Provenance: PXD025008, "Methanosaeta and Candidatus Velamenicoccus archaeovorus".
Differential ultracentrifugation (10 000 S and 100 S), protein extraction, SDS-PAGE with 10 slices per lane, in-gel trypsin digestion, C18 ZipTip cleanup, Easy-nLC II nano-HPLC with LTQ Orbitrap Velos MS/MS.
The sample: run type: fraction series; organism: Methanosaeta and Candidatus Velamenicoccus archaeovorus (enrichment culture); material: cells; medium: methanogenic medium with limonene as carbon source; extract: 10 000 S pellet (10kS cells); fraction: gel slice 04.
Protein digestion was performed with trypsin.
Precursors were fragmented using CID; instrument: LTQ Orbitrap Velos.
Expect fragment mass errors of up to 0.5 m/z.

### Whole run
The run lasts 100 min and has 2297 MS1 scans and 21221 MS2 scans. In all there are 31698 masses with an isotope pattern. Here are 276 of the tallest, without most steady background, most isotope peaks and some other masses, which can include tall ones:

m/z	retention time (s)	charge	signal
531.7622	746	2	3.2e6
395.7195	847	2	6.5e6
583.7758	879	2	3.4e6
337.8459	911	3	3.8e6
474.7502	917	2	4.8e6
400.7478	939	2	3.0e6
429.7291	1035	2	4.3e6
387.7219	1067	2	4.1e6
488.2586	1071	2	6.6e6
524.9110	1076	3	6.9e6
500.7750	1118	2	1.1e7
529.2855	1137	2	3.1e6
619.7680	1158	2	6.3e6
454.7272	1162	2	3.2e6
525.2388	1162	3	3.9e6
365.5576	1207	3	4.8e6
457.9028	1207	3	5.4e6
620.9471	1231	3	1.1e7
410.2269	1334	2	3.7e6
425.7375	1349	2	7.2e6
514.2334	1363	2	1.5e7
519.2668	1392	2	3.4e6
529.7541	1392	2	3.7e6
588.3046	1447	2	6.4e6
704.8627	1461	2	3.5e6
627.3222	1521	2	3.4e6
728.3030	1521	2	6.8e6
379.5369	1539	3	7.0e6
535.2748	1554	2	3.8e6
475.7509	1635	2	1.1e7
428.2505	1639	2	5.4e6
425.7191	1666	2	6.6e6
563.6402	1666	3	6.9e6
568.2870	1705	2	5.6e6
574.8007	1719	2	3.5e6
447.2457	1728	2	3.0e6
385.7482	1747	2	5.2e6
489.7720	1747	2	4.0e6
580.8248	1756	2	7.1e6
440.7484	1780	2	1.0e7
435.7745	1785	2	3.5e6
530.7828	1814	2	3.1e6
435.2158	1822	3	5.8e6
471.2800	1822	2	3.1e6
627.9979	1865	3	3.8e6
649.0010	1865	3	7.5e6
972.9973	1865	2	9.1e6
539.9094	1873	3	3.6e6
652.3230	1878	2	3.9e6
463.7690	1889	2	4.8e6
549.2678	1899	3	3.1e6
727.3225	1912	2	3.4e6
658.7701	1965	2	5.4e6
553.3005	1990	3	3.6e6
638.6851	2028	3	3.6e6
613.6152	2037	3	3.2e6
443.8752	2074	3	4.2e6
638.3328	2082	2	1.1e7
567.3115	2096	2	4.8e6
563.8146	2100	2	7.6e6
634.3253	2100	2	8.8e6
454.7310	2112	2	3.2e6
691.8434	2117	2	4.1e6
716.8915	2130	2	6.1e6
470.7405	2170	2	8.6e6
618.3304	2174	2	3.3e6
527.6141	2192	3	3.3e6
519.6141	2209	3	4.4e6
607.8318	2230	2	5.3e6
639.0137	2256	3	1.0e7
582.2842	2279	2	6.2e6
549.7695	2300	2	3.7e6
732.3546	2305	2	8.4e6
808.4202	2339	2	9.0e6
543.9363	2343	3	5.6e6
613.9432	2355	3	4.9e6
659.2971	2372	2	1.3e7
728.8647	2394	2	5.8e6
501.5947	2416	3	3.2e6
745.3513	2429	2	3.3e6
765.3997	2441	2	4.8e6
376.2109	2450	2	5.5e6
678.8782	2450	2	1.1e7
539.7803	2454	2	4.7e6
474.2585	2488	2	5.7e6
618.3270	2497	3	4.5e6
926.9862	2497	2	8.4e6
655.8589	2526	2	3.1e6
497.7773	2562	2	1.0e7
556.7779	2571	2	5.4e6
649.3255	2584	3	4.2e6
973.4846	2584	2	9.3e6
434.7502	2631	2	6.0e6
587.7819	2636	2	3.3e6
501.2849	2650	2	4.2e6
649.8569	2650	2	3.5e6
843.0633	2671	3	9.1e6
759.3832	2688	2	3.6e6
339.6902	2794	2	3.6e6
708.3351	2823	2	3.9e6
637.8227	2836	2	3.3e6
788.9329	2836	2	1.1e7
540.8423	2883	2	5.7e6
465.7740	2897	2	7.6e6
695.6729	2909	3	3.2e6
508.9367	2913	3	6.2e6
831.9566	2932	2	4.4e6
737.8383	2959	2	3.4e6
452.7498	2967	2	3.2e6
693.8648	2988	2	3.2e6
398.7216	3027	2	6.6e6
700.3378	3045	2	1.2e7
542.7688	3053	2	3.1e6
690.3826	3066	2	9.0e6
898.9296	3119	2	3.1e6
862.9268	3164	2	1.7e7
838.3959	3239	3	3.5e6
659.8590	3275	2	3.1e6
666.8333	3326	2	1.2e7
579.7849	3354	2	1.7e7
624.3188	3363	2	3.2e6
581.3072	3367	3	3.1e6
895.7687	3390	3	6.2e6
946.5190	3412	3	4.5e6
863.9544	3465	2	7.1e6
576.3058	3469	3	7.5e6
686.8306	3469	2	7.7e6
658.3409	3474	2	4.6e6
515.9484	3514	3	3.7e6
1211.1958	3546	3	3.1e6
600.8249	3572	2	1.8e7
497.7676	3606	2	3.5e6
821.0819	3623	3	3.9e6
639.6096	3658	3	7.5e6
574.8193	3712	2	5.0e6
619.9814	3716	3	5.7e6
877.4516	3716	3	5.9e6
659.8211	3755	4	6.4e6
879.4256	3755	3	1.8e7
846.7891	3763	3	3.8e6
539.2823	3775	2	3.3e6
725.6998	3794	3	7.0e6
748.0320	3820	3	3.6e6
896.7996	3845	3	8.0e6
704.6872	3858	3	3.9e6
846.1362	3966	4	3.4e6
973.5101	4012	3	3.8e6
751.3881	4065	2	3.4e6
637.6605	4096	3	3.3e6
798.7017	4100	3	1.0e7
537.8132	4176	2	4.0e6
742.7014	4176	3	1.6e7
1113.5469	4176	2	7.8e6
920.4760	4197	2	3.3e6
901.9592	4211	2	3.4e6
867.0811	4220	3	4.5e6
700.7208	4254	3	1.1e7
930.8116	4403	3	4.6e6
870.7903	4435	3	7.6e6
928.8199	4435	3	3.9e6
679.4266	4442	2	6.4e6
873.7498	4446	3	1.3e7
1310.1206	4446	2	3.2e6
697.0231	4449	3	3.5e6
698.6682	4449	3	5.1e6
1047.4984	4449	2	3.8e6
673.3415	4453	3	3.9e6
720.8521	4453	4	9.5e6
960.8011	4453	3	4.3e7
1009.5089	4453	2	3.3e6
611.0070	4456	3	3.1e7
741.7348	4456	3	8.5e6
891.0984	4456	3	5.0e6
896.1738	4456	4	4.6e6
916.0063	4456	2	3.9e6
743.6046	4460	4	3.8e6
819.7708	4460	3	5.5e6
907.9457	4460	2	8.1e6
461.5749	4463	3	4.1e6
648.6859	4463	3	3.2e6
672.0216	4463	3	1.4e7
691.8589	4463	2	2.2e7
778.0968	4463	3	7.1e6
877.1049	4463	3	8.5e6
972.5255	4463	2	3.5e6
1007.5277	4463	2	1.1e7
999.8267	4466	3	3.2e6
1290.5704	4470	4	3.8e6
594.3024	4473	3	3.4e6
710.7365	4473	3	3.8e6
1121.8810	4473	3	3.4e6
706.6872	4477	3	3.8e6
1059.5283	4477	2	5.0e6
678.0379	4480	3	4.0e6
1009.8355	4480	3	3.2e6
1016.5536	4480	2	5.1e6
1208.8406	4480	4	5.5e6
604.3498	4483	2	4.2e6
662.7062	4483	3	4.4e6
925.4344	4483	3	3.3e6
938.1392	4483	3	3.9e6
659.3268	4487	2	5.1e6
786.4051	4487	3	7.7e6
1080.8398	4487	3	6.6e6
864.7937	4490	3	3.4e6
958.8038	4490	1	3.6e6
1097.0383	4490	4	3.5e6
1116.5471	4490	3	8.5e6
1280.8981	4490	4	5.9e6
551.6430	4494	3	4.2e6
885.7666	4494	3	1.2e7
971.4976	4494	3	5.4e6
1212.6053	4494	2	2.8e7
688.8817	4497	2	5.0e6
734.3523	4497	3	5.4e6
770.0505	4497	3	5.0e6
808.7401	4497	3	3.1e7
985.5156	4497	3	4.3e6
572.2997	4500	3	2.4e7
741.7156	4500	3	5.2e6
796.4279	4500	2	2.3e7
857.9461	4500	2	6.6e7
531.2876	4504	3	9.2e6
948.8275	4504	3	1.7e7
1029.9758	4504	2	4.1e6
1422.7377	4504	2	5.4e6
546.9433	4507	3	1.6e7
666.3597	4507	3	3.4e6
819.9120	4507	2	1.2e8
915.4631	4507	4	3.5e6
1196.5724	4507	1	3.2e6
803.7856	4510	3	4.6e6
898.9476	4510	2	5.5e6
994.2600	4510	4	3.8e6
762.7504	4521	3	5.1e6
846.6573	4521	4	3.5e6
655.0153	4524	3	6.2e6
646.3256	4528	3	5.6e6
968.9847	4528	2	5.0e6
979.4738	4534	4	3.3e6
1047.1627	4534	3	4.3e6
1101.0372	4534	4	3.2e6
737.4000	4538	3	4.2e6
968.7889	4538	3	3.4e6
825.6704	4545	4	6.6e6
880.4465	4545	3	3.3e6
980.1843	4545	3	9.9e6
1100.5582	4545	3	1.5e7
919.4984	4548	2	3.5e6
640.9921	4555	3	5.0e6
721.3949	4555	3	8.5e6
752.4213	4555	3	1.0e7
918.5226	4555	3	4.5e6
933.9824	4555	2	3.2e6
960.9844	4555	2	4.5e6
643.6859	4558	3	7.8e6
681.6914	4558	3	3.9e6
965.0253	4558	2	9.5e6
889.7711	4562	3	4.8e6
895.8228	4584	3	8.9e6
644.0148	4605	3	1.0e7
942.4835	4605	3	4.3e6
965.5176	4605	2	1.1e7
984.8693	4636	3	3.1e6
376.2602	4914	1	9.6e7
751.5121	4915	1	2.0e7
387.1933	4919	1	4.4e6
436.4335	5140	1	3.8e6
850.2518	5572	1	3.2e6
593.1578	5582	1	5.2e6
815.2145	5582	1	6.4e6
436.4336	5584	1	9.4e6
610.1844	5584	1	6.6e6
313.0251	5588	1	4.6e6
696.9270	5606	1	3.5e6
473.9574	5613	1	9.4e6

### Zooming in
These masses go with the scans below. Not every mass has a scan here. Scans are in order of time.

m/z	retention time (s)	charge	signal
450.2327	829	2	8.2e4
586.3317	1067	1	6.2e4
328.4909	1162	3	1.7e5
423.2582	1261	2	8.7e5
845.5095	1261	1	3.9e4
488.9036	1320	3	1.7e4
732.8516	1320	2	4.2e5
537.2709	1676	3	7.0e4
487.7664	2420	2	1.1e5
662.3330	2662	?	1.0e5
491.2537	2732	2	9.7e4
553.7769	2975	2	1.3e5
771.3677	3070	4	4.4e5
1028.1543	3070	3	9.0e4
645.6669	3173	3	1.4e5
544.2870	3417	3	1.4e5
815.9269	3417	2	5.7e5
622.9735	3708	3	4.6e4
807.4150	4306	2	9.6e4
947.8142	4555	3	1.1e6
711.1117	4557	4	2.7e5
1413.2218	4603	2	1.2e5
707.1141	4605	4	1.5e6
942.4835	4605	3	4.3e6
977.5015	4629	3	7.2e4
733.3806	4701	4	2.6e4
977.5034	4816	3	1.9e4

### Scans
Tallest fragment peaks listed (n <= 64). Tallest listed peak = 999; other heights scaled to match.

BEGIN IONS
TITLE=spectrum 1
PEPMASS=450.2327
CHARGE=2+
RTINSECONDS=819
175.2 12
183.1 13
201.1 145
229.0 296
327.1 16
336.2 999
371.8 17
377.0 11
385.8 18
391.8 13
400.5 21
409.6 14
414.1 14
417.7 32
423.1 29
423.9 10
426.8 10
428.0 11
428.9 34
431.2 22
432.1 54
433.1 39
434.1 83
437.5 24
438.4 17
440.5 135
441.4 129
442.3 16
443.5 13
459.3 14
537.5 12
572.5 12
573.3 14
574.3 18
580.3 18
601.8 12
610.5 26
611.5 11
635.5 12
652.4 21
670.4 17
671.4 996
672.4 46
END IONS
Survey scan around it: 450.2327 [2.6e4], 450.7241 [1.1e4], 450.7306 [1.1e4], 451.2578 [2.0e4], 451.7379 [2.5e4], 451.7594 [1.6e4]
Peptide call: VEPDGGVAR
P(correct): 85%
Peak identities: 201.1 (a2), 229.0 (b2), 336.2 (y7 2+), 423.1 (b4-H2O), 423.9 (b4-H2O M+1), 671.4 (y7), 672.4 (y7 M+1)

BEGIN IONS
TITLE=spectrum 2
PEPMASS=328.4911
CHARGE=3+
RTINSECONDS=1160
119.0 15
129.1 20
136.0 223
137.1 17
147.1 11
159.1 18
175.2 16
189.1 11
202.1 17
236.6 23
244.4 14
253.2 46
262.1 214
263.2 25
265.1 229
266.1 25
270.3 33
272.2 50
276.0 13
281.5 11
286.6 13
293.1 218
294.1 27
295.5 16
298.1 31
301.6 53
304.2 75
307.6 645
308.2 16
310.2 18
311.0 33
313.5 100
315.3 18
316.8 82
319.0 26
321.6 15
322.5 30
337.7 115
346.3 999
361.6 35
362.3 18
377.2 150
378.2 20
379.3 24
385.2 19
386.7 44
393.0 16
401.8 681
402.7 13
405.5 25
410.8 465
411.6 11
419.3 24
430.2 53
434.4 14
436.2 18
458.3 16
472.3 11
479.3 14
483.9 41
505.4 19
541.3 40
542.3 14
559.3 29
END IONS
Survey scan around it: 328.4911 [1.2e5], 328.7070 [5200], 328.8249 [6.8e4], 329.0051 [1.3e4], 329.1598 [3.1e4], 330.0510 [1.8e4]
Peptide call: YEWKDSR
P(correct): 99%
Peak identities: 136.0 (imm. Y), 253.2 (y4 2+), 262.1 (y2), 265.1 (a2), 293.1 (b2), 304.2 (b4 2+), 346.3 (y5 2+), 361.6 (b5 2+), 377.2 (y3), 378.2 (y3 M+1), 401.8 (y6-H2O 2+), 410.8 (y6 2+)

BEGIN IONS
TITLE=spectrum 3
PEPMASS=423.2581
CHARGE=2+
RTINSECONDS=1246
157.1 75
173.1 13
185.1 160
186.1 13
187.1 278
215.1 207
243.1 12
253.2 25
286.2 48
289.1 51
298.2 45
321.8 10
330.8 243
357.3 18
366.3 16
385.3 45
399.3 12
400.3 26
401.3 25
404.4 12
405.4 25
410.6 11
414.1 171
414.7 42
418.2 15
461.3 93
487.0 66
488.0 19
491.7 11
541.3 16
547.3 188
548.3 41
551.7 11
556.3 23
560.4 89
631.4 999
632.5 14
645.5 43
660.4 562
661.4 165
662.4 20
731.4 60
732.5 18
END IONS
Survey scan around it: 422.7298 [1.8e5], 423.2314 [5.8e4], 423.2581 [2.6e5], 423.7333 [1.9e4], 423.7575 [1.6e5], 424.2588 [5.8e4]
Peptide call: TIAVGVSAK
P(correct): 99%
Peak identities: 187.1 (a2), 215.1 (b2), 286.2 (b3), 385.3 (b4), 414.1 (prec-H2O 2+), 461.3 (y5), 541.3 (b6), 560.4 (y6), 631.4 (y7), 632.5 (y7 M+1)

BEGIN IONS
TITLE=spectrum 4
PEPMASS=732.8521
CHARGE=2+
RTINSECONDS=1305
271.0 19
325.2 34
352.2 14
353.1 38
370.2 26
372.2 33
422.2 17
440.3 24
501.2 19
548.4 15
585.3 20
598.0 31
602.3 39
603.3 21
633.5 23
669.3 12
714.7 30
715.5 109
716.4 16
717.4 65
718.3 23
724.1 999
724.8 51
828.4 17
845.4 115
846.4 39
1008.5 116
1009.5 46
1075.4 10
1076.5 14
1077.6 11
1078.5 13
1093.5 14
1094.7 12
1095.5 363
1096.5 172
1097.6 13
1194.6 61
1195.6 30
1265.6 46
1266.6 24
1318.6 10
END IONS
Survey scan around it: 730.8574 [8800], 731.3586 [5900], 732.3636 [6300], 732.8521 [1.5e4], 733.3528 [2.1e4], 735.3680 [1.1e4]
Peptide call: QAAVSYQDTEGPAK
P(correct): 99%
Peak identities: 352.2 (b4-H2O), 353.1 (b4-NH3), 370.2 (b4), 372.2 (y4), 440.3 (b5-NH3), 501.2 (y5), 585.3 (y6-NH3), 598.0 (y11 2+), 633.5 (y12 2+), 717.4 (y7), 718.3 (y7 M+1), 724.1 (prec-H2O 2+), 845.4 (y8), 1008.5 (y9), 1009.5 (y9 M+1), 1075.4 (b10-H2O), 1093.5 (b10), 1094.7 (b10 M+1), 1095.5 (y10), 1096.5 (y10 M+1), 1194.6 (y11), 1195.6 (y11 M+1), 1265.6 (y12), 1266.6 (y12 M+1)

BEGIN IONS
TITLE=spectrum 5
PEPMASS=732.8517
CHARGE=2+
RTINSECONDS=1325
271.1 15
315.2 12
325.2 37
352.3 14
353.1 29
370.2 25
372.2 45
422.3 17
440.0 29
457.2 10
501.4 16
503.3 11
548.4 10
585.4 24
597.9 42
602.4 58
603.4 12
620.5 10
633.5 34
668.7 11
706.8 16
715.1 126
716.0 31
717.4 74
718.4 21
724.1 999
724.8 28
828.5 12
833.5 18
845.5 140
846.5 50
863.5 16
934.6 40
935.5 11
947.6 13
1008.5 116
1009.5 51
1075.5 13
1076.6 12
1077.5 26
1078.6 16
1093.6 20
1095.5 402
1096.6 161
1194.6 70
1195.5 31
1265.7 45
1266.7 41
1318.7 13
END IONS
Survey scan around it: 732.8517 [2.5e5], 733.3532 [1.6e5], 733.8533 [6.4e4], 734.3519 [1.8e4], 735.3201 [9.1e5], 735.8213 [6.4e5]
The same precursor as scan 4 and at about the same time. Shared peaks include that scan's y7, y8, y9, y10, y11, y11 2+, y12 and y12 2+.
Peptide call: QAAVSYQDTEGPAK
P(correct): 99%
Peak identities: 315.2 (y3), 353.1 (b4-NH3), 370.2 (b4), 372.2 (y4), 585.4 (y6-NH3), 597.9 (y11 2+), 633.5 (y12 2+), 717.4 (y7), 718.4 (y7 M+1), 724.1 (prec-H2O 2+), 845.5 (y8), 863.5 (b8), 1008.5 (y9), 1009.5 (y9 M+1), 1075.5 (b10-H2O), 1077.5 (y10-H2O), 1078.6 (y10-H2O M+1), 1095.5 (y10), 1096.6 (y10 M+1), 1194.6 (y11), 1195.5 (y11 M+1), 1265.7 (y12), 1266.7 (y12 M+1)

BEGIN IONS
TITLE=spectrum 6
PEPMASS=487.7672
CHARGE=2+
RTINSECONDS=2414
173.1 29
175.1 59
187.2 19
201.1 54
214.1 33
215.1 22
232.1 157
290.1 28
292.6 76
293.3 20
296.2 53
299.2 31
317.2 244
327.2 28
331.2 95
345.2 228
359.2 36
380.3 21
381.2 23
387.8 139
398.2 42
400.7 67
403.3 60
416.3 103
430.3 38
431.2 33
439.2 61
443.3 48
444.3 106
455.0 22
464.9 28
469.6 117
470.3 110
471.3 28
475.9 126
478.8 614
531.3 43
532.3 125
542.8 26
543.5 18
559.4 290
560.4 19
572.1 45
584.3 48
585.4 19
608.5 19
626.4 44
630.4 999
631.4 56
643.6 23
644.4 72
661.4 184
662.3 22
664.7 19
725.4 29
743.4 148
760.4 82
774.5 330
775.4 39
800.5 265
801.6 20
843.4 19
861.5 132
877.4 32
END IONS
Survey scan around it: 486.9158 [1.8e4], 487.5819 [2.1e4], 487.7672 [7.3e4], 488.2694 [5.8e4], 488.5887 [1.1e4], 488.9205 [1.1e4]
Peptide call: SSGIADLVGR
P(correct): 99%
Peak identities: 232.1 (b3 or y2), 317.2 (a4), 327.2 (b4-H2O), 331.2 (y3), 345.2 (b4), 398.2 (b5-H2O), 416.3 (b5), 444.3 (y4), 478.8 (prec-H2O 2+), 531.3 (b6), 559.4 (y5), 560.4 (y5 M+1), 626.4 (b7-H2O), 630.4 (y6), 631.4 (y6 M+1), 644.4 (b7), 743.4 (y7 or b8), 800.5 (y8), 801.6 (y8 M+1)

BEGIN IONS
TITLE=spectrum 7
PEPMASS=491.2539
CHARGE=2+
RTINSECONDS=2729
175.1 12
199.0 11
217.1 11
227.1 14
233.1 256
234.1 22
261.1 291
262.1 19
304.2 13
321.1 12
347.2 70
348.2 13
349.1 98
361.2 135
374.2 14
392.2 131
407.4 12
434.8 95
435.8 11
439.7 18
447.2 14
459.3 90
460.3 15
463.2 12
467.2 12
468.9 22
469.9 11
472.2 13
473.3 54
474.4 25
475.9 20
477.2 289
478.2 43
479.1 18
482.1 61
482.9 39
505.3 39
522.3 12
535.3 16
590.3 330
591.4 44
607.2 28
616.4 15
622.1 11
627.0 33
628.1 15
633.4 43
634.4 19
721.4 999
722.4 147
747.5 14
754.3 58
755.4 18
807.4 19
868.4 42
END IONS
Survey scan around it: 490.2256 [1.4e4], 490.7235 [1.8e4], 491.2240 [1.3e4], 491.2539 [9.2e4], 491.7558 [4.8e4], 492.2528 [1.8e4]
Peptide call: LFMLQC[Propionamide]R
P(correct): 99%
Peak identities: 233.1 (a2), 261.1 (b2), 349.1 (y2), 361.2 (y5 2+), 392.2 (b3), 434.8 (y6 2+), 459.3 (y3-H2O), 460.3 (y3-H2O M+1), 477.2 (y3), 478.2 (y3 M+1), 505.3 (b4), 590.3 (y4), 591.4 (y4 M+1), 633.4 (b5), 634.4 (b5 M+1), 721.4 (y5), 722.4 (y5 M+1), 868.4 (y6)

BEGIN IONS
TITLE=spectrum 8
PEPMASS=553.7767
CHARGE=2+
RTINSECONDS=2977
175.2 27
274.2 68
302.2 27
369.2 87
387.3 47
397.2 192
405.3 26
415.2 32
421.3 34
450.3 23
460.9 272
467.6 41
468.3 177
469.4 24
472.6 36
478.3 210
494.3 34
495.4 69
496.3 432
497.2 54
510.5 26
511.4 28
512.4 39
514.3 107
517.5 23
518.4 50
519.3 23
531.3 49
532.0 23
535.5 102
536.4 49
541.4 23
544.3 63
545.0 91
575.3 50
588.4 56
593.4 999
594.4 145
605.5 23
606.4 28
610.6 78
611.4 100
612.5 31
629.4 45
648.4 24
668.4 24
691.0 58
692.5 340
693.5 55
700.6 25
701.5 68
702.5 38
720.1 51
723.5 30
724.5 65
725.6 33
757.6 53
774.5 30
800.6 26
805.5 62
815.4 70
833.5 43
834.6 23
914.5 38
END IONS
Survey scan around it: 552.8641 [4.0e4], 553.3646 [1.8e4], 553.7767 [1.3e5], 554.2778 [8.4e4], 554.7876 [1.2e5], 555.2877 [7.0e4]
Peptide call: EGDLVDGFVR
P(correct): 99%
Peak identities: 175.2 (y1), 302.2 (b3), 387.3 (a4), 397.2 (b4-H2O), 415.2 (b4), 421.3 (y3), 460.9 (y8 2+), 478.3 (y4), 496.3 (b5-H2O), 497.2 (b5-H2O M+1), 514.3 (b5), 545.0 (prec-H2O 2+), 575.3 (y5-H2O), 593.4 (y5), 594.4 (y5 M+1), 611.4 (b6-H2O), 612.5 (b6-H2O M+1), 629.4 (b6), 668.4 (b7-H2O), 692.5 (y6), 693.5 (y6 M+1), 805.5 (y7), 815.4 (b8-H2O), 833.5 (b8), 834.6 (b8 M+1), 914.5 (b9-H2O)

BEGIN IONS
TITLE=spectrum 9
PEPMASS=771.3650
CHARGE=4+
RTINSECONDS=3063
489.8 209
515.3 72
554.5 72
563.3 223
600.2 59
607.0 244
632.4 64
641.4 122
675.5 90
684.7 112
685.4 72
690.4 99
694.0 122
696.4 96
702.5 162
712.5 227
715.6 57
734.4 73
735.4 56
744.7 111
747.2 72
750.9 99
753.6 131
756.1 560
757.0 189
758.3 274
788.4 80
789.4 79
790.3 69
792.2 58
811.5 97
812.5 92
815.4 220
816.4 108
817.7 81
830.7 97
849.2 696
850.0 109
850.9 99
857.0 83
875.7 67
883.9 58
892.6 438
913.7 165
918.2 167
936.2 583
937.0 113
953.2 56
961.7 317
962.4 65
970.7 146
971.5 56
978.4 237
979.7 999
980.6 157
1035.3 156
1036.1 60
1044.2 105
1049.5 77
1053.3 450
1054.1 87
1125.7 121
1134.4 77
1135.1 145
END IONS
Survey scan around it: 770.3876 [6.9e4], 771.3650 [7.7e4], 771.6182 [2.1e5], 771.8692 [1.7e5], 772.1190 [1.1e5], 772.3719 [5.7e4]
Peptide call: NRDVDSQYFSSSWSNENHITTVGITPK
P(correct): 99%
Peak identities: 489.8 (b8 2+), 515.3 (y5), 563.3 (b9 2+), 600.2 (b5), 607.0 (b10 2+), 694.0 (b12 2+), 712.5 (y13 2+), 715.6 (y7), 756.1 (y14 2+), 815.4 (b7), 830.7 (b14 2+), 849.2 (y15 2+), 857.0 (b22 3+), 892.6 (y16 2+), 913.7 (b24 3+), 936.2 (y17 2+), 978.4 (b8), 979.7 (y18 2+), 1049.5 (y10-NH3), 1053.3 (y19 2+)

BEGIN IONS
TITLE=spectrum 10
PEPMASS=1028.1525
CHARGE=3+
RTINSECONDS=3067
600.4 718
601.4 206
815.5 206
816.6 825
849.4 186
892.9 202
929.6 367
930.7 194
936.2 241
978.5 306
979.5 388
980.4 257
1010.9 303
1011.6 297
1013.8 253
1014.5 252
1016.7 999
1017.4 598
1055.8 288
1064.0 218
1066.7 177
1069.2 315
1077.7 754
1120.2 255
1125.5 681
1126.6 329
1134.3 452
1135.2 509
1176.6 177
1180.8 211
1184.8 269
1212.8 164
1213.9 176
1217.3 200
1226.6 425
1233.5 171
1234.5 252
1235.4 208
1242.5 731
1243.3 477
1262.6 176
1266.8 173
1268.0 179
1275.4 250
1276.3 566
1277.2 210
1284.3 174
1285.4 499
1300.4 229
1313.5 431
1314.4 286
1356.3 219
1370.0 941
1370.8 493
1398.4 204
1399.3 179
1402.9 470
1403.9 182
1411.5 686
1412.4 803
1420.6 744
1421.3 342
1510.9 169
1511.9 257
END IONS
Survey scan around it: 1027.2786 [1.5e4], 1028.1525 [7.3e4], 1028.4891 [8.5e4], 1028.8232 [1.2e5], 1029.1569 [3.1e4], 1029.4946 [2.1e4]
Same neutral mass as scan 9, in a different charge state and at about the same time. Recurring here: scan 9's b5, b7, b8, y16 2+, y17 2+ and y18 2+.
Peptide call: NRDVDSQYFSSSWSNENHITTVGITPK
P(correct): 99%
Peak identities: 600.4 (b5), 601.4 (b5 M+1), 815.5 (b7), 816.6 (y8), 892.9 (y16 2+), 929.6 (y9), 930.7 (y9 M+1), 936.2 (y17 2+), 978.5 (b8), 979.5 (y18 2+), 1066.7 (y10), 1077.7 (b18 2+), 1125.5 (b9), 1126.6 (b9 M+1), 1134.3 (b19 2+), 1180.8 (y11), 1184.8 (b20 2+), 1212.8 (b10), 1242.5 (y22 2+), 1313.5 (b23 2+), 1370.0 (b24 2+), 1420.6 (b25 2+), 1510.9 (y14)

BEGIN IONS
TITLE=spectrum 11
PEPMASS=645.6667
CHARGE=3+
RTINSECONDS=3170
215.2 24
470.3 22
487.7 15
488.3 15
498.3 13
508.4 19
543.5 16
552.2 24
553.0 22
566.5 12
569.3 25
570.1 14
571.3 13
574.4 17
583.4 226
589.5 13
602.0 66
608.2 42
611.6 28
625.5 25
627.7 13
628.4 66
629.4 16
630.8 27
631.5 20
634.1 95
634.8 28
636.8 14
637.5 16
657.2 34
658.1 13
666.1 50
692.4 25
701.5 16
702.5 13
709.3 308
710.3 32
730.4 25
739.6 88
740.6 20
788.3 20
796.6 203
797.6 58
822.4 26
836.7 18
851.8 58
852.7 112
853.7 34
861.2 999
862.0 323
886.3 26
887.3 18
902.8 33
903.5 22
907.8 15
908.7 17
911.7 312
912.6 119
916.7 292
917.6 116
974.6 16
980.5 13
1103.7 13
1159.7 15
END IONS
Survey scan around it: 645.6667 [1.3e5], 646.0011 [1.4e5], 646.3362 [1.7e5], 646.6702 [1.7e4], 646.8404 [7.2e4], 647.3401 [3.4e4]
Peptide call: LTENFQVESELHYVVK
P(correct): 99%
Peak identities: 215.2 (b2), 552.2 (y9 2+), 602.0 (y10 2+), 608.2 (y15 3+), 628.4 (y5-NH3), 629.4 (y5-NH3 M+1), 666.1 (y11 2+), 730.4 (y12-H2O 2+), 739.6 (y12 2+), 796.6 (y13 2+), 861.2 (y14 2+), 911.7 (y15 2+)

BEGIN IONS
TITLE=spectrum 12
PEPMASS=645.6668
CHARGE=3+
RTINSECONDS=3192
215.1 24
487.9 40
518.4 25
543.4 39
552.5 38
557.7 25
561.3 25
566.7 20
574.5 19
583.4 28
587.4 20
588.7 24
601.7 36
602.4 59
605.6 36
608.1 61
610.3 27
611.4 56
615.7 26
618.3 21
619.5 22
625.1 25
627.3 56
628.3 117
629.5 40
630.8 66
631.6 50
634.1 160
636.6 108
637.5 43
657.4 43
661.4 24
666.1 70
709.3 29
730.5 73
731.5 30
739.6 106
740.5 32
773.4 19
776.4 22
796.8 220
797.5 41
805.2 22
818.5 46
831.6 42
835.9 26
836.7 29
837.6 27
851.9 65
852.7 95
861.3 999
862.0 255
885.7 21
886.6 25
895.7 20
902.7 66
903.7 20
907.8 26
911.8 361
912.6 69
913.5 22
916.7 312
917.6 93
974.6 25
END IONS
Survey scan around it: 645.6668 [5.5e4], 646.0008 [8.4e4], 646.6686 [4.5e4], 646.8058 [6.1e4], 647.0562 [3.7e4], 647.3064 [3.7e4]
The same precursor as scan 11 and at about the same time. Recurring here: scan 11's b2, y9 2+, y12 2+, y13 2+, y14 2+ and y15 2+.
Peptide call: LTENFQVESELHYVVK
P(correct): 99%
Peak identities: 215.1 (b2), 552.5 (y9 2+), 628.3 (y5-NH3), 629.5 (y5-NH3 M+1), 636.6 (b11-H2O 2+), 739.6 (y12 2+), 796.8 (y13 2+), 861.3 (y14 2+), 911.8 (y15 2+), 974.6 (y8)

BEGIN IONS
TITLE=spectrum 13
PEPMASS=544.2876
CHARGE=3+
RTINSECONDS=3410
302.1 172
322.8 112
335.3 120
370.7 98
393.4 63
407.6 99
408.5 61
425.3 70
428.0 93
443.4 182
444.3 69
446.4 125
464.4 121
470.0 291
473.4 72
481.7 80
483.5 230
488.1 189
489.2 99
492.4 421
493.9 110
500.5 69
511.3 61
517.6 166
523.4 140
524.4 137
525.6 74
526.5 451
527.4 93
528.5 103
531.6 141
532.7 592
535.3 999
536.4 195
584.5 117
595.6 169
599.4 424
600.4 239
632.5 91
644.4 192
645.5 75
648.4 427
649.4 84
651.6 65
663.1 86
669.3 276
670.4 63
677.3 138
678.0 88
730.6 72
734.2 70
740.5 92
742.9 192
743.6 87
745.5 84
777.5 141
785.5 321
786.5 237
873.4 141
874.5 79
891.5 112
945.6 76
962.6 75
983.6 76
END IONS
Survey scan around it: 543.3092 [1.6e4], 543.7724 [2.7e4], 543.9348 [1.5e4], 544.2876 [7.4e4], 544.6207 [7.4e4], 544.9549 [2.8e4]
Peptide call: QISLVQANEIADAMK
P(correct): 99%
Peak identities: 370.7 (b7 2+), 425.3 (b4-NH3), 428.0 (b8 2+), 464.4 (y4), 481.7 (y9 2+), 483.5 (b9-H2O 2+), 492.4 (b9 2+), 523.4 (b5-H2O), 535.3 (y5), 536.4 (y5 M+1), 584.5 (b11 2+), 595.6 (y11 2+), 648.4 (y6), 649.4 (y6 M+1), 669.3 (b6), 670.4 (b6 M+1), 740.5 (b7), 742.9 (b14 2+ or y14-H2O 2+), 777.5 (y7), 891.5 (y8), 962.6 (y9), 983.6 (b9)

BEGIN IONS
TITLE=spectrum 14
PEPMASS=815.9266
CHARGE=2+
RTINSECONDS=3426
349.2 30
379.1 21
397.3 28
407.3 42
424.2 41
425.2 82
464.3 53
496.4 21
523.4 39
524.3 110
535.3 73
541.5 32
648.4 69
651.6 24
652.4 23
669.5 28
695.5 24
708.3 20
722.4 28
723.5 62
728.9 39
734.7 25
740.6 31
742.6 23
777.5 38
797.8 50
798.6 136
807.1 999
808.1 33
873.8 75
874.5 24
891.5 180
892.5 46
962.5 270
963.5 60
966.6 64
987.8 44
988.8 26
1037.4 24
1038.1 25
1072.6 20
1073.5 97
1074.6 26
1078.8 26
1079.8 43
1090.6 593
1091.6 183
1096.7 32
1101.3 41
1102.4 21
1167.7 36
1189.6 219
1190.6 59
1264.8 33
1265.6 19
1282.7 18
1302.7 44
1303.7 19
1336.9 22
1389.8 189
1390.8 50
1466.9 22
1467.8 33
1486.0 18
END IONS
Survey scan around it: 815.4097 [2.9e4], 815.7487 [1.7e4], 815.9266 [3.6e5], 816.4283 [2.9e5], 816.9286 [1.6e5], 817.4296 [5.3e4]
Same neutral mass as scan 13, in a different charge state and at about the same time. Recurring here: that scan's b6, b7, y4, y5, y6, y7, y8 and y9.
Peptide call: QISLVQANEIADAMK
P(correct): 99%
Peak identities: 349.2 (y3), 424.2 (b4-H2O), 425.2 (b4-NH3), 464.3 (y4), 523.4 (b5-H2O), 524.3 (b5-NH3), 535.3 (y5), 541.5 (b5), 648.4 (y6), 669.5 (b6), 695.5 (y13 2+), 722.4 (b7-H2O), 723.5 (b7-NH3), 740.6 (b7), 777.5 (y7), 807.1 (prec-H2O 2+), 874.5 (y8-NH3), 891.5 (y8), 892.5 (y8 M+1), 962.5 (y9), 963.5 (y9 M+1), 966.6 (b9-NH3), 1072.6 (y10-H2O), 1073.5 (y10-NH3), 1074.6 (y10-NH3 M+1), 1078.8 (b10-H2O), 1090.6 (y10), 1091.6 (y10 M+1), 1096.7 (b10), 1167.7 (b11), 1189.6 (y11), 1190.6 (y11 M+1), 1264.8 (b12-H2O), 1282.7 (b12), 1302.7 (y12), 1303.7 (y12 M+1), 1389.8 (y13), 1390.8 (y13 M+1), 1466.9 (b14-H2O), 1467.8 (b14-NH3)

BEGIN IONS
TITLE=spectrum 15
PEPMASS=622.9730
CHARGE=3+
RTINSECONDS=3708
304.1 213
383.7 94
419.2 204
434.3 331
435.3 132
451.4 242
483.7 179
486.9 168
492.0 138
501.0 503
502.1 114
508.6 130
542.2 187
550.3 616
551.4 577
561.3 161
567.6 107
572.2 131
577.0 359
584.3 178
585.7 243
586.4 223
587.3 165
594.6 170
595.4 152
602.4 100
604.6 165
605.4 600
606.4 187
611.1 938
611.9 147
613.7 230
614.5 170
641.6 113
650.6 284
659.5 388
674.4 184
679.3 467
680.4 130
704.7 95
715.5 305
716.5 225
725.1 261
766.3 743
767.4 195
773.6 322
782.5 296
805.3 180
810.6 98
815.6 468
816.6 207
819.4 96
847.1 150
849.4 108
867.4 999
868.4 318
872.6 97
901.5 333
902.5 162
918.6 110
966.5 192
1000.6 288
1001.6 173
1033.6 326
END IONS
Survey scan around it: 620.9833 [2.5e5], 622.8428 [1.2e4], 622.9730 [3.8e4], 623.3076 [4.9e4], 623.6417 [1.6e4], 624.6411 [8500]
Peptide call: KVATALMWVTSEMDER
P(correct): 99%
Peak identities: 304.1 (y2), 383.7 (y6 2+), 419.2 (y3), 434.3 (y7 2+), 451.4 (b8 2+), 483.7 (y8 2+), 501.0 (b9 2+), 550.3 (y4), 577.0 (y9 2+), 659.5 (b12 2+), 679.3 (y5), 680.4 (y5 M+1), 715.5 (b7), 725.1 (b13 2+), 766.3 (y6), 767.4 (y6 M+1), 782.5 (b14 2+), 847.1 (b15 2+), 849.4 (y7-H2O), 867.4 (y7), 868.4 (y7 M+1), 901.5 (b8), 902.5 (b8 M+1), 966.5 (y8), 1000.6 (b9), 1001.6 (b9 M+1)

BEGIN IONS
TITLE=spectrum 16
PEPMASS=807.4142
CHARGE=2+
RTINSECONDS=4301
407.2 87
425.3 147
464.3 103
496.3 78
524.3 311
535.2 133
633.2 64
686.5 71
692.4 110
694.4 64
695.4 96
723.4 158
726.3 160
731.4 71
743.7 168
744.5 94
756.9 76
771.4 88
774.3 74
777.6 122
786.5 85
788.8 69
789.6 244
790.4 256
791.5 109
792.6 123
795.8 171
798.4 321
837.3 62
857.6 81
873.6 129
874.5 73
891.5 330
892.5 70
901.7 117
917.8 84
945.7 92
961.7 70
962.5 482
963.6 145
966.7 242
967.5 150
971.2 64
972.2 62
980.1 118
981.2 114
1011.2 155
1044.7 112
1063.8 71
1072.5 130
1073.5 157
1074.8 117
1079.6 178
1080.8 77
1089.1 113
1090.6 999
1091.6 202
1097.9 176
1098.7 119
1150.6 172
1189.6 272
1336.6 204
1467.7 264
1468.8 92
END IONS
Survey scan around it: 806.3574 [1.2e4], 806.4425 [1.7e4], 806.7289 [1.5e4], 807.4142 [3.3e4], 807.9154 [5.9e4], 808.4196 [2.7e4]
Relative to scan 14, this peptide measures about 17.02 Da lighter. Shared peaks include scan 14's y4, y5, y8, y9, y10 and y11. Moved by the same mass: that scan's b5 to 524.3, b7 to 723.4, b10 to 1079.6, b11 to 1150.6.
Peptide call: [Gln->pyro-Glu]-QISLVQANEIADAMK
P(correct): 99%
Peak identities: 407.2 (b4-H2O), 425.3 (b4), 464.3 (y4), 496.3 (a5), 524.3 (b5), 535.2 (y5), 686.5 (y13-H2O 2+), 695.4 (y13 2+ or a7), 723.4 (b7), 798.4 (prec-H2O 2+), 891.5 (y8), 892.5 (y8 M+1), 962.5 (y9), 963.6 (y9 M+1), 1072.5 (y10-H2O), 1073.5 (y10-NH3), 1079.6 (b10), 1080.8 (b10 M+1), 1090.6 (y10), 1091.6 (y10 M+1), 1150.6 (b11), 1189.6 (y11), 1336.6 (b13), 1467.7 (b14), 1468.8 (b14 M+1)

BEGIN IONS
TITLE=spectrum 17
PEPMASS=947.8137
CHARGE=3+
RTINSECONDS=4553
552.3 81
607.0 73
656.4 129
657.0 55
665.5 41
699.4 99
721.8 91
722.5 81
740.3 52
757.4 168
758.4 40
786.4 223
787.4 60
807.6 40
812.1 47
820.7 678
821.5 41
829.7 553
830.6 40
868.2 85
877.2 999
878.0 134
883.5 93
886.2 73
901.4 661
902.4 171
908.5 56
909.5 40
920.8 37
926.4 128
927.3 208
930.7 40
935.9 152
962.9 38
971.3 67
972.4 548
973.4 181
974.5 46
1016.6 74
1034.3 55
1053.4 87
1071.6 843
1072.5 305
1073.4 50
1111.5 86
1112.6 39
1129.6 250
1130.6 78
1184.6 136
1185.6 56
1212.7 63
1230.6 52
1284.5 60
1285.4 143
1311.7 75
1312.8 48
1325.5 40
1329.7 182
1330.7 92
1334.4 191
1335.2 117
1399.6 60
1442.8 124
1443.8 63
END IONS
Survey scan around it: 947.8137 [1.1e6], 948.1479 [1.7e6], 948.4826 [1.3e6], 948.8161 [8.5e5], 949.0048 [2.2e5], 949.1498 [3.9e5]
Peptide call: AVGSSQNISTAITVINTIVADSM[Oxidation]DYVR
P(correct): 99%
Peak identities: 552.3 (y4), 607.0 (b13-H2O 2+), 656.4 (b14-H2O 2+), 665.5 (b14 2+), 699.4 (y5), 721.8 (b15 2+), 740.3 (b8-NH3), 757.4 (b8), 758.4 (b8 M+1), 786.4 (y6), 787.4 (y6 M+1), 820.7 (b17-H2O 2+), 829.7 (b17 2+), 877.2 (b18-H2O 2+), 886.2 (b18 2+), 901.4 (y7), 902.4 (y7 M+1), 935.9 (b19 2+), 972.4 (y8), 973.4 (y8 M+1), 1016.6 (b11), 1053.4 (y9-H2O), 1071.6 (y9), 1072.5 (y9 M+1), 1111.5 (b12-H2O), 1129.6 (b12), 1130.6 (b12 M+1), 1184.6 (y10), 1185.6 (y10 M+1), 1212.7 (b13-H2O), 1230.6 (b13), 1311.7 (b14-H2O), 1312.8 (b14-H2O M+1), 1329.7 (b14), 1330.7 (b14 M+1), 1334.4 (b26 2+), 1399.6 (y12), 1442.8 (b15), 1443.8 (b15 M+1)

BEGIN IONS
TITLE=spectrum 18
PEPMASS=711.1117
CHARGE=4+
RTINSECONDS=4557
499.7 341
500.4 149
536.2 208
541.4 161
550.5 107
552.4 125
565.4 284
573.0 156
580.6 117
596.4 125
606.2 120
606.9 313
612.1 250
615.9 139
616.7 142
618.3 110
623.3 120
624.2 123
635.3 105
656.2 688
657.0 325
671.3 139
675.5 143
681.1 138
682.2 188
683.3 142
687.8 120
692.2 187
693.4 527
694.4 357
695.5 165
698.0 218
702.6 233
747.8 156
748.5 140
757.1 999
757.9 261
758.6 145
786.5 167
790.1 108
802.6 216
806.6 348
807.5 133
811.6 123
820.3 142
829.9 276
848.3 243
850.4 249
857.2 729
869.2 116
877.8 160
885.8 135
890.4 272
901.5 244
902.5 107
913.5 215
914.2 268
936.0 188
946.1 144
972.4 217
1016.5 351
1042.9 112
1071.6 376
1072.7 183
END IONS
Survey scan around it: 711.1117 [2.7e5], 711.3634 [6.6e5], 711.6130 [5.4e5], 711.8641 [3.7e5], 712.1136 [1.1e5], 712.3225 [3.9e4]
Same neutral mass as scan 17, at another charge and at about the same time. Shared peaks include that scan's b11, y4, y6, y7, y8 and y9.
Peptide call: AVGSSQNISTAITVINTIVADSM[Oxidation]DYVR
P(correct): 90%
Peak identities: 552.4 (y4), 606.9 (b13-H2O 2+), 615.9 (b13 2+), 757.1 (y13 2+), 786.5 (y6), 806.6 (y14 2+), 857.2 (y15 2+), 901.5 (y7), 902.5 (y7 M+1), 913.5 (y16 2+), 972.4 (y8), 1016.5 (b11), 1071.6 (y9), 1072.7 (y9 M+1)

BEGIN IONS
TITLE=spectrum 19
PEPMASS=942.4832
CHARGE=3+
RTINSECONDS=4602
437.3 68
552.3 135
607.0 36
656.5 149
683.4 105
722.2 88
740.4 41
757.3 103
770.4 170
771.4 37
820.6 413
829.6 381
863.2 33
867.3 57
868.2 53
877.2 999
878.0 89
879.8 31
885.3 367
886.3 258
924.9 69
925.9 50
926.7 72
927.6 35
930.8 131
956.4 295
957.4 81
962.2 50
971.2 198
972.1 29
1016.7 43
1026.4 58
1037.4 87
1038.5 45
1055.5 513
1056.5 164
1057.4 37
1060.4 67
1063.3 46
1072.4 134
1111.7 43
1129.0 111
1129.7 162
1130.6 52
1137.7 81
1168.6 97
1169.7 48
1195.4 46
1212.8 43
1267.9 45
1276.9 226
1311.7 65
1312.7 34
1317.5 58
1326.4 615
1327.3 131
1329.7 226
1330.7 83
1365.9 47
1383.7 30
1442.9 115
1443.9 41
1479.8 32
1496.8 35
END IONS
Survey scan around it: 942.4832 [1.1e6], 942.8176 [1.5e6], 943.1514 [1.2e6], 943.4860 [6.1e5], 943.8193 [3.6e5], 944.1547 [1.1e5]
Compared with scan 18, this peptide measures about 15.99 Da lighter. Recurring here: scan 18's y4. Moved by the same mass: that scan's y6 to 770.4, y7 to 885.3, y8 to 956.4, y9 to 1055.5.
Peptide call: AVGSSQNISTAITVINTIVADSMDYVR
P(correct): 99%
Peak identities: 437.3 (y3), 552.3 (y4), 656.5 (b14-H2O 2+), 683.4 (y5), 722.2 (b15 2+), 757.3 (b8), 770.4 (y6), 771.4 (y6 M+1), 820.6 (b17-H2O 2+), 829.6 (b17 2+), 867.3 (y7-H2O), 877.2 (b18-H2O 2+), 885.3 (y7), 956.4 (y8), 957.4 (y8 M+1), 962.2 (b20-H2O 2+), 971.2 (b20 2+), 1037.4 (y9-H2O), 1055.5 (y9), 1056.5 (y9 M+1), 1072.4 (b22 2+), 1129.7 (b12), 1130.6 (b12 M+1), 1137.7 (b23 2+), 1168.6 (y10), 1169.7 (y10 M+1), 1276.9 (b25 2+), 1311.7 (b14-H2O), 1326.4 (b26 2+), 1329.7 (b14), 1330.7 (b14 M+1), 1383.7 (y12), 1442.9 (b15), 1443.9 (b15 M+1), 1496.8 (y13)

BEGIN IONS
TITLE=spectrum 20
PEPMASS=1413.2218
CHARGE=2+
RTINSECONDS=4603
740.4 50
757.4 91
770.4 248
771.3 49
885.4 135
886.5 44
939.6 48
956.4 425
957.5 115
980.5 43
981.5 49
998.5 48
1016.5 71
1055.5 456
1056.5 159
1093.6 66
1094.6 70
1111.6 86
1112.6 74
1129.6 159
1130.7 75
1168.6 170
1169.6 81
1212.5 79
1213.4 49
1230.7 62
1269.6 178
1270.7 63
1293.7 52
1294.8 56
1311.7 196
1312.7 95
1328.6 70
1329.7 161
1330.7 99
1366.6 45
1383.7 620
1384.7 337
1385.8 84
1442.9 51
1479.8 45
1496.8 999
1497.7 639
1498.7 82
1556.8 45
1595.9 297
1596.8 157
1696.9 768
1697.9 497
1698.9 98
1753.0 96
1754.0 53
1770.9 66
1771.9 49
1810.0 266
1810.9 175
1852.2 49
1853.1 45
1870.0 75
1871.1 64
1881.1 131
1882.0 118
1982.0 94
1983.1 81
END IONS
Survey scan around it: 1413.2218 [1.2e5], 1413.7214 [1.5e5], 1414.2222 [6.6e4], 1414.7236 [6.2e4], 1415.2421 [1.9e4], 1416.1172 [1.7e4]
The same neutral mass as scan 19, at another charge and at about the same time. The peaks in common include that scan's b15, y6, y7, y8, y9, y10, y12 and y13.
Peptide call: AVGSSQNISTAITVINTIVADSMDYVR
P(correct): 99%
Peak identities: 740.4 (b8-NH3), 757.4 (b8), 770.4 (y6), 771.3 (y6 M+1), 885.4 (y7), 886.5 (y7 M+1), 956.4 (y8), 957.5 (y8 M+1), 998.5 (b11-H2O), 1016.5 (b11), 1055.5 (y9), 1056.5 (y9 M+1), 1111.6 (b12-H2O), 1129.6 (b12), 1130.7 (b12 M+1), 1168.6 (y10), 1169.6 (y10 M+1), 1230.7 (b13), 1269.6 (y11), 1270.7 (y11 M+1), 1311.7 (b14-H2O), 1329.7 (b14), 1330.7 (b14 M+1), 1366.6 (y12-NH3), 1383.7 (y12), 1384.7 (y12 M+1), 1442.9 (b15), 1479.8 (y13-NH3), 1496.8 (y13), 1497.7 (y13 M+1), 1556.8 (b16), 1595.9 (y14), 1596.8 (y14 M+1), 1696.9 (y15), 1697.9 (y15 M+1), 1753.0 (b18-H2O), 1770.9 (b18), 1771.9 (b18 M+1), 1810.0 (y16), 1810.9 (y16 M+1), 1870.0 (b19), 1871.1 (b19 M+1), 1881.1 (y17), 1882.0 (y17 M+1), 1982.0 (y18), 1983.1 (y18 M+1)

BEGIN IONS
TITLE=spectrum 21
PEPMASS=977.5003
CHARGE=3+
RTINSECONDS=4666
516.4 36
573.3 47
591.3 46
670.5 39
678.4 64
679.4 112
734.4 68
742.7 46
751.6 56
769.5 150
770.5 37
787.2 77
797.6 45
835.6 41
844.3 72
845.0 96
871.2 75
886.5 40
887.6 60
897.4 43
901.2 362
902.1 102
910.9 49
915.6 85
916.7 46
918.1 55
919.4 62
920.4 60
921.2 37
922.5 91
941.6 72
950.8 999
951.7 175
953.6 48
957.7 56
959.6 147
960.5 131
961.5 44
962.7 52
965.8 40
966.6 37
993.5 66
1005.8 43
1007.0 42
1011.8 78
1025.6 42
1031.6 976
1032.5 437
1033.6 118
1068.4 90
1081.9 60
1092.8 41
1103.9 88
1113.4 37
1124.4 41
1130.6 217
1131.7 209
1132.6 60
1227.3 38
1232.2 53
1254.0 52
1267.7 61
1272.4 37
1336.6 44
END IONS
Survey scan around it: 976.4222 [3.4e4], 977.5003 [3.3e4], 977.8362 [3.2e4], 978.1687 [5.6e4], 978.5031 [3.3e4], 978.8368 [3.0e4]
Peptide call: VGTVELAVGAQEISFADIVPDIDEDSLK
P(correct): 90%
Peak identities: 573.3 (y5-H2O), 591.3 (y5), 670.5 (b7), 769.5 (b8), 770.5 (b8 M+1), 901.2 (b18 2+), 950.8 (b19 2+), 953.6 (y17 2+), 1025.6 (b11), 1031.6 (y9), 1032.5 (y9 M+1), 1130.6 (y10), 1267.7 (b13)

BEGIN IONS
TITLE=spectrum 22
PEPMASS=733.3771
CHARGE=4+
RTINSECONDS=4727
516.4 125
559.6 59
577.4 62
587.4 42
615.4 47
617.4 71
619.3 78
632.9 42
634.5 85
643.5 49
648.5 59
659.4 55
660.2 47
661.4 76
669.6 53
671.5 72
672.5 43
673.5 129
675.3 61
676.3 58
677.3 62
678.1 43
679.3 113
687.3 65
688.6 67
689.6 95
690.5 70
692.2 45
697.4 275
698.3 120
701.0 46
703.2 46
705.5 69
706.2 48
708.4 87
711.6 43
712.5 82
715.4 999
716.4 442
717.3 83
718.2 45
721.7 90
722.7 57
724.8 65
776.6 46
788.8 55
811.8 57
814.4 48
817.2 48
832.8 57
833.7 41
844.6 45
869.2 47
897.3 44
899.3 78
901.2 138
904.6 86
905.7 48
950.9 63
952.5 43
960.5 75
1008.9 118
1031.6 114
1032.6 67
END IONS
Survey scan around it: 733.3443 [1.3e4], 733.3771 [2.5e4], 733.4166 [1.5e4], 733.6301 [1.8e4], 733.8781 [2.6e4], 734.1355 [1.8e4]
Peptide call: VGTVELAVGAQEISFADIVPDIDEDSLK
P(correct): 60%
Peak identities: 516.4 (y9 2+), 634.5 (b13 2+), 706.2 (y6), 715.4 (y13 2+), 901.2 (b18 2+), 1031.6 (y9), 1032.6 (y9 M+1)

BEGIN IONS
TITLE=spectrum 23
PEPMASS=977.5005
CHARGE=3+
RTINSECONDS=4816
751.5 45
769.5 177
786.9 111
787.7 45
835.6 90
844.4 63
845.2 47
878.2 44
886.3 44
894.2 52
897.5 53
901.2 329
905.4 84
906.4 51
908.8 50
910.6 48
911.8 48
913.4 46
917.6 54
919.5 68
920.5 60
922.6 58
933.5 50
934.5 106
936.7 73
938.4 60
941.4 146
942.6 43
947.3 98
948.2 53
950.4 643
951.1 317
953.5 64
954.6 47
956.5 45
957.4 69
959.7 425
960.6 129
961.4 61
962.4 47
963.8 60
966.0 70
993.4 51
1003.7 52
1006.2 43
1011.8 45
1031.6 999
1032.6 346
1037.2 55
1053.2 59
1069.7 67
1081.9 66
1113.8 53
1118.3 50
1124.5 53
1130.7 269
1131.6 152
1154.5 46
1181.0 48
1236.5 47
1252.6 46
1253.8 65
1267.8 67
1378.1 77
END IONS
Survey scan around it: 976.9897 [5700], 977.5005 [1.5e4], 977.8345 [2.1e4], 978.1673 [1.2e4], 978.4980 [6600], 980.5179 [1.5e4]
Same precursor as scan 21, but 3 min later. Shared peaks include that scan's b8, b13, b18 2+, b19 2+, y9 and y10.
Peptide call: VGTVELAVGAQEISFADIVPDIDEDSLK
P(correct): 90%
Peak identities: 769.5 (b8), 786.9 (b16 2+), 835.6 (b17-H2O 2+), 897.5 (b10), 901.2 (b18 2+), 934.5 (y8), 950.4 (b19 2+), 1031.6 (y9), 1032.6 (y9 M+1), 1053.2 (y19 2+), 1130.7 (y10), 1131.6 (y10 M+1), 1267.8 (b13)

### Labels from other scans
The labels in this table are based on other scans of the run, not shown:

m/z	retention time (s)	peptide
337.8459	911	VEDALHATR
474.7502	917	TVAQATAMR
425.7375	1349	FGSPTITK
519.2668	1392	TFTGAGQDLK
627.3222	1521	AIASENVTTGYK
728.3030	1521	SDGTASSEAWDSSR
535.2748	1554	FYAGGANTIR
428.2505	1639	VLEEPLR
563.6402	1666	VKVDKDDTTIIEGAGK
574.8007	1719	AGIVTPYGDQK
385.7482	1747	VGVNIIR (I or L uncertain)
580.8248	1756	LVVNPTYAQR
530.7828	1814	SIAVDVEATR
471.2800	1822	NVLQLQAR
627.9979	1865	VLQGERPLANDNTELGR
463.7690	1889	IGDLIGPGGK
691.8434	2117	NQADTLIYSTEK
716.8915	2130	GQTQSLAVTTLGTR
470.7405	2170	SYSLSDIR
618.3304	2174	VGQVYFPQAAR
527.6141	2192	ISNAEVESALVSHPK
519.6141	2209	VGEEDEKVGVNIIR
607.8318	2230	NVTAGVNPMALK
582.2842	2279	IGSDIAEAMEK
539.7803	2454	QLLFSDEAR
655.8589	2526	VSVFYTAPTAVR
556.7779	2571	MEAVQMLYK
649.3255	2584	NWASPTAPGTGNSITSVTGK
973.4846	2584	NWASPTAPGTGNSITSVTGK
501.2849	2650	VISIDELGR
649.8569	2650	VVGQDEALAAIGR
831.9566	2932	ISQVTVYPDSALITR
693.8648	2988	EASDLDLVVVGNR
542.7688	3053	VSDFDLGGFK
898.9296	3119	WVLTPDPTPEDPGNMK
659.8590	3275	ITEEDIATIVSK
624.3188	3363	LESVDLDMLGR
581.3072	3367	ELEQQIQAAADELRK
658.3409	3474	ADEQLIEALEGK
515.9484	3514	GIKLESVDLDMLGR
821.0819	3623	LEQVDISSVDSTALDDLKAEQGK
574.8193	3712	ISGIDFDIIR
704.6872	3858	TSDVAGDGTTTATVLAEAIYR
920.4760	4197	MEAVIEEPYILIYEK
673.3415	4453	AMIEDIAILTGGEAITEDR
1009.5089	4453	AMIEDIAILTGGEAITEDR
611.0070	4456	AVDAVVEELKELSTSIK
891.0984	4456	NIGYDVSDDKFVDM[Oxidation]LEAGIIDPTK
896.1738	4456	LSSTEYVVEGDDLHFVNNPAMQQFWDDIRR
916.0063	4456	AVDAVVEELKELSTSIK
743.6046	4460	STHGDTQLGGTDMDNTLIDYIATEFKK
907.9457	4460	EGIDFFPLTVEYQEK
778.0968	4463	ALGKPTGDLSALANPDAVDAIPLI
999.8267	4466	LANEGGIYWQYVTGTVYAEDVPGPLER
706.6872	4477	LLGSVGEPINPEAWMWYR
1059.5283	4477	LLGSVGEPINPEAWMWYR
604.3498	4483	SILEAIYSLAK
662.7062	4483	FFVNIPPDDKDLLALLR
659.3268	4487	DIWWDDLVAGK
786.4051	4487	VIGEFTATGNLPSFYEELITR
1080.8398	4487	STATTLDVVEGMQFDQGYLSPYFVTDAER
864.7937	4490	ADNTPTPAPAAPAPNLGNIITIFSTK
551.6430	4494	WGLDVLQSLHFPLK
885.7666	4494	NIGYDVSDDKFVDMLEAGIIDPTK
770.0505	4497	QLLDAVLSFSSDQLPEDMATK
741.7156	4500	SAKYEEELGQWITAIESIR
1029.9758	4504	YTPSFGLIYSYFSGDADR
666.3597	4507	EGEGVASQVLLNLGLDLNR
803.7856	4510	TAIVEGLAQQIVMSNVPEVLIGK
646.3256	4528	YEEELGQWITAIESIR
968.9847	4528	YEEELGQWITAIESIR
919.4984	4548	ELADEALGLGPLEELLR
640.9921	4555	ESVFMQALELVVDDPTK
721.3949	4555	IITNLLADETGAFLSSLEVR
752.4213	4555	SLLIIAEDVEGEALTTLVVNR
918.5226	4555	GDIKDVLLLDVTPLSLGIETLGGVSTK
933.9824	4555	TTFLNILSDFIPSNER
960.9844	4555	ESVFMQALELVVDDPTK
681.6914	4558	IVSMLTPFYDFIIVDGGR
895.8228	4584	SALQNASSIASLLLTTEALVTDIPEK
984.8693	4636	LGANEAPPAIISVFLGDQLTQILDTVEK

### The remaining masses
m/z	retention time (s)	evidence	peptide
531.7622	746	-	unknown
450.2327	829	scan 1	VEPDGGVAR
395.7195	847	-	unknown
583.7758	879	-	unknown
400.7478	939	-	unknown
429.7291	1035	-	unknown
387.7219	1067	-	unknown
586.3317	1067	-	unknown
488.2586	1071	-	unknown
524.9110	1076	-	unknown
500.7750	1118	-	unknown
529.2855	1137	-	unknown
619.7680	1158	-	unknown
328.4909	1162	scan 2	YEWKDSR
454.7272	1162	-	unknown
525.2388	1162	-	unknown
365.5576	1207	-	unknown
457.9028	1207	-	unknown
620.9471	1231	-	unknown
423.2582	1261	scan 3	TIAVGVSAK
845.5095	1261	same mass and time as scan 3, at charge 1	TIAVGVSAK
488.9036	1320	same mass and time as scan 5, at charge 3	QAAVSYQDTEGPAK
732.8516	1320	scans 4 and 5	QAAVSYQDTEGPAK
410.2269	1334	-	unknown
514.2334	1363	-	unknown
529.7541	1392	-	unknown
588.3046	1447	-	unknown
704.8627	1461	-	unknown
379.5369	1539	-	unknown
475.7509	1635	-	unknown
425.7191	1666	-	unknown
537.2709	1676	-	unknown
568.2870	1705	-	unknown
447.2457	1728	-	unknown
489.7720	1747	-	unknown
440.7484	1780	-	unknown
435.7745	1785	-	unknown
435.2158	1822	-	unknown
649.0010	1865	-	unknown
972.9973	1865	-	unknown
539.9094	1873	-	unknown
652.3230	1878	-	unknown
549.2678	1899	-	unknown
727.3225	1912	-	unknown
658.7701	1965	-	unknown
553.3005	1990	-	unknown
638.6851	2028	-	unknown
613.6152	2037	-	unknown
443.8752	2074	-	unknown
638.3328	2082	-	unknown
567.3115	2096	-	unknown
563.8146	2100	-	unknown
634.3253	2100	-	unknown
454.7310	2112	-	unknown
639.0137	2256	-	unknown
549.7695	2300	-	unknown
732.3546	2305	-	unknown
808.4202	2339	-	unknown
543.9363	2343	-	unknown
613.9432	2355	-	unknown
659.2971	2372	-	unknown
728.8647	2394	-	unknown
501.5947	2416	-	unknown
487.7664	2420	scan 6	SSGIADLVGR
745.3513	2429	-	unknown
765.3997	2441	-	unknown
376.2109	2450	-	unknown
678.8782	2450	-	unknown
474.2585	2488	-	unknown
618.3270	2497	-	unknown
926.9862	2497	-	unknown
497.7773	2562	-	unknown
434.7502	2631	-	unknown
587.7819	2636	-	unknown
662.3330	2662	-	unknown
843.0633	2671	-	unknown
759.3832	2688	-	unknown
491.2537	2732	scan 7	LFMLQC[Propionamide]R
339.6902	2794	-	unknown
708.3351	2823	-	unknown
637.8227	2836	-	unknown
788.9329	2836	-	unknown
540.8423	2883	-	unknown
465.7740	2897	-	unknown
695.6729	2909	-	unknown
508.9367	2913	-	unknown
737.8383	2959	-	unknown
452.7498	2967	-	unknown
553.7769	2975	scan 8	EGDLVDGFVR
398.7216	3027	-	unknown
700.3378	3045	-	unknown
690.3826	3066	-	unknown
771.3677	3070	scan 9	NRDVDSQYFSSSWSNENHITTVGITPK
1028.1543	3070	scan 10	NRDVDSQYFSSSWSNENHITTVGITPK
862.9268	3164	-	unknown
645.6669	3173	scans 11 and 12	LTENFQVESELHYVVK
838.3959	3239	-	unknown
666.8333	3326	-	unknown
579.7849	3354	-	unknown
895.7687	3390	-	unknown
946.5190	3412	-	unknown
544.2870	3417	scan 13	QISLVQANEIADAMK
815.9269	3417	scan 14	QISLVQANEIADAMK
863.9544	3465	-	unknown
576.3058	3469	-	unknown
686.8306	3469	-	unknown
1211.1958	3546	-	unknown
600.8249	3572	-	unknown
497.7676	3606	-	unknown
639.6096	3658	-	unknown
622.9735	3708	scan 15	KVATALMWVTSEMDER
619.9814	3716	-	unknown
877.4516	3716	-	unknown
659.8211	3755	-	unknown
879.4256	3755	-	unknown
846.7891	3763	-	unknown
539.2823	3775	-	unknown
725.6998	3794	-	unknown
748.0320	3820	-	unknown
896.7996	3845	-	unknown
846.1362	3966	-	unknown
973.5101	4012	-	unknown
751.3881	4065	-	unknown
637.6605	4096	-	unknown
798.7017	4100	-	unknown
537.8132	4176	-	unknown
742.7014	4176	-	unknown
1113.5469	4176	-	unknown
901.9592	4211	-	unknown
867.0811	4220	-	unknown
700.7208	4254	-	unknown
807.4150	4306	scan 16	[Gln->pyro-Glu]-QISLVQANEIADAMK
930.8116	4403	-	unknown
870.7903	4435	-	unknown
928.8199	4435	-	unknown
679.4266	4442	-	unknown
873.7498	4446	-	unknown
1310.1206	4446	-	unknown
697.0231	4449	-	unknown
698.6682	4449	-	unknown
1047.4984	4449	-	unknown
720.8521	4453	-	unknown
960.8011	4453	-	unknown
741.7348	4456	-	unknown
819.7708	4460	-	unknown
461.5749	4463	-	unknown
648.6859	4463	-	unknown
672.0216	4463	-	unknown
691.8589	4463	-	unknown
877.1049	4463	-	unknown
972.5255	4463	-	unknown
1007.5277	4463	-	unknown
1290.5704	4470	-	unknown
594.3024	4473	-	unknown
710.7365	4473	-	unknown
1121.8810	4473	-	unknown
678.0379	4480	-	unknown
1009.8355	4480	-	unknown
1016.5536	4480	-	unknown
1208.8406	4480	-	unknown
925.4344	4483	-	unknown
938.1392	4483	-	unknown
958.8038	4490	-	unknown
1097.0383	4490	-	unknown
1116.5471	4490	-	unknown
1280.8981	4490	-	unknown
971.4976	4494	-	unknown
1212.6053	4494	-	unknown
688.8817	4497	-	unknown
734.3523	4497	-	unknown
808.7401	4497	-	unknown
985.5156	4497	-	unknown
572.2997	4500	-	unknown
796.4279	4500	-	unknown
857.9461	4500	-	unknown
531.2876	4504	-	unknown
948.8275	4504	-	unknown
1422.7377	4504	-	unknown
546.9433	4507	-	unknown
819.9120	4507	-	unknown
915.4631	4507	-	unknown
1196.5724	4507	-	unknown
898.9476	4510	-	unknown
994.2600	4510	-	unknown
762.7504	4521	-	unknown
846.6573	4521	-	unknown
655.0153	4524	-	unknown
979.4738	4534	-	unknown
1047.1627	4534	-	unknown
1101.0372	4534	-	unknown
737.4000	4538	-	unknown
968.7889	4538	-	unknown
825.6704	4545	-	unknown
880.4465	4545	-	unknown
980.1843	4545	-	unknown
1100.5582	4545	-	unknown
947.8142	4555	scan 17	AVGSSQNISTAITVINTIVADSM[Oxidation]DYVR
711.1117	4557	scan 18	AVGSSQNISTAITVINTIVADSM[Oxidation]DYVR
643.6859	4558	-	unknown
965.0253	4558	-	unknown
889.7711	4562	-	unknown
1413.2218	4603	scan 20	AVGSSQNISTAITVINTIVADSMDYVR
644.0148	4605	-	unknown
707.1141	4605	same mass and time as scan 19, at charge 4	AVGSSQNISTAITVINTIVADSMDYVR
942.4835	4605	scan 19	AVGSSQNISTAITVINTIVADSMDYVR
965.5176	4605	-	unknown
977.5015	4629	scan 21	VGTVELAVGAQEISFADIVPDIDEDSLK
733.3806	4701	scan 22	VGTVELAVGAQEISFADIVPDIDEDSLK (uncertain)
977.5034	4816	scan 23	VGTVELAVGAQEISFADIVPDIDEDSLK
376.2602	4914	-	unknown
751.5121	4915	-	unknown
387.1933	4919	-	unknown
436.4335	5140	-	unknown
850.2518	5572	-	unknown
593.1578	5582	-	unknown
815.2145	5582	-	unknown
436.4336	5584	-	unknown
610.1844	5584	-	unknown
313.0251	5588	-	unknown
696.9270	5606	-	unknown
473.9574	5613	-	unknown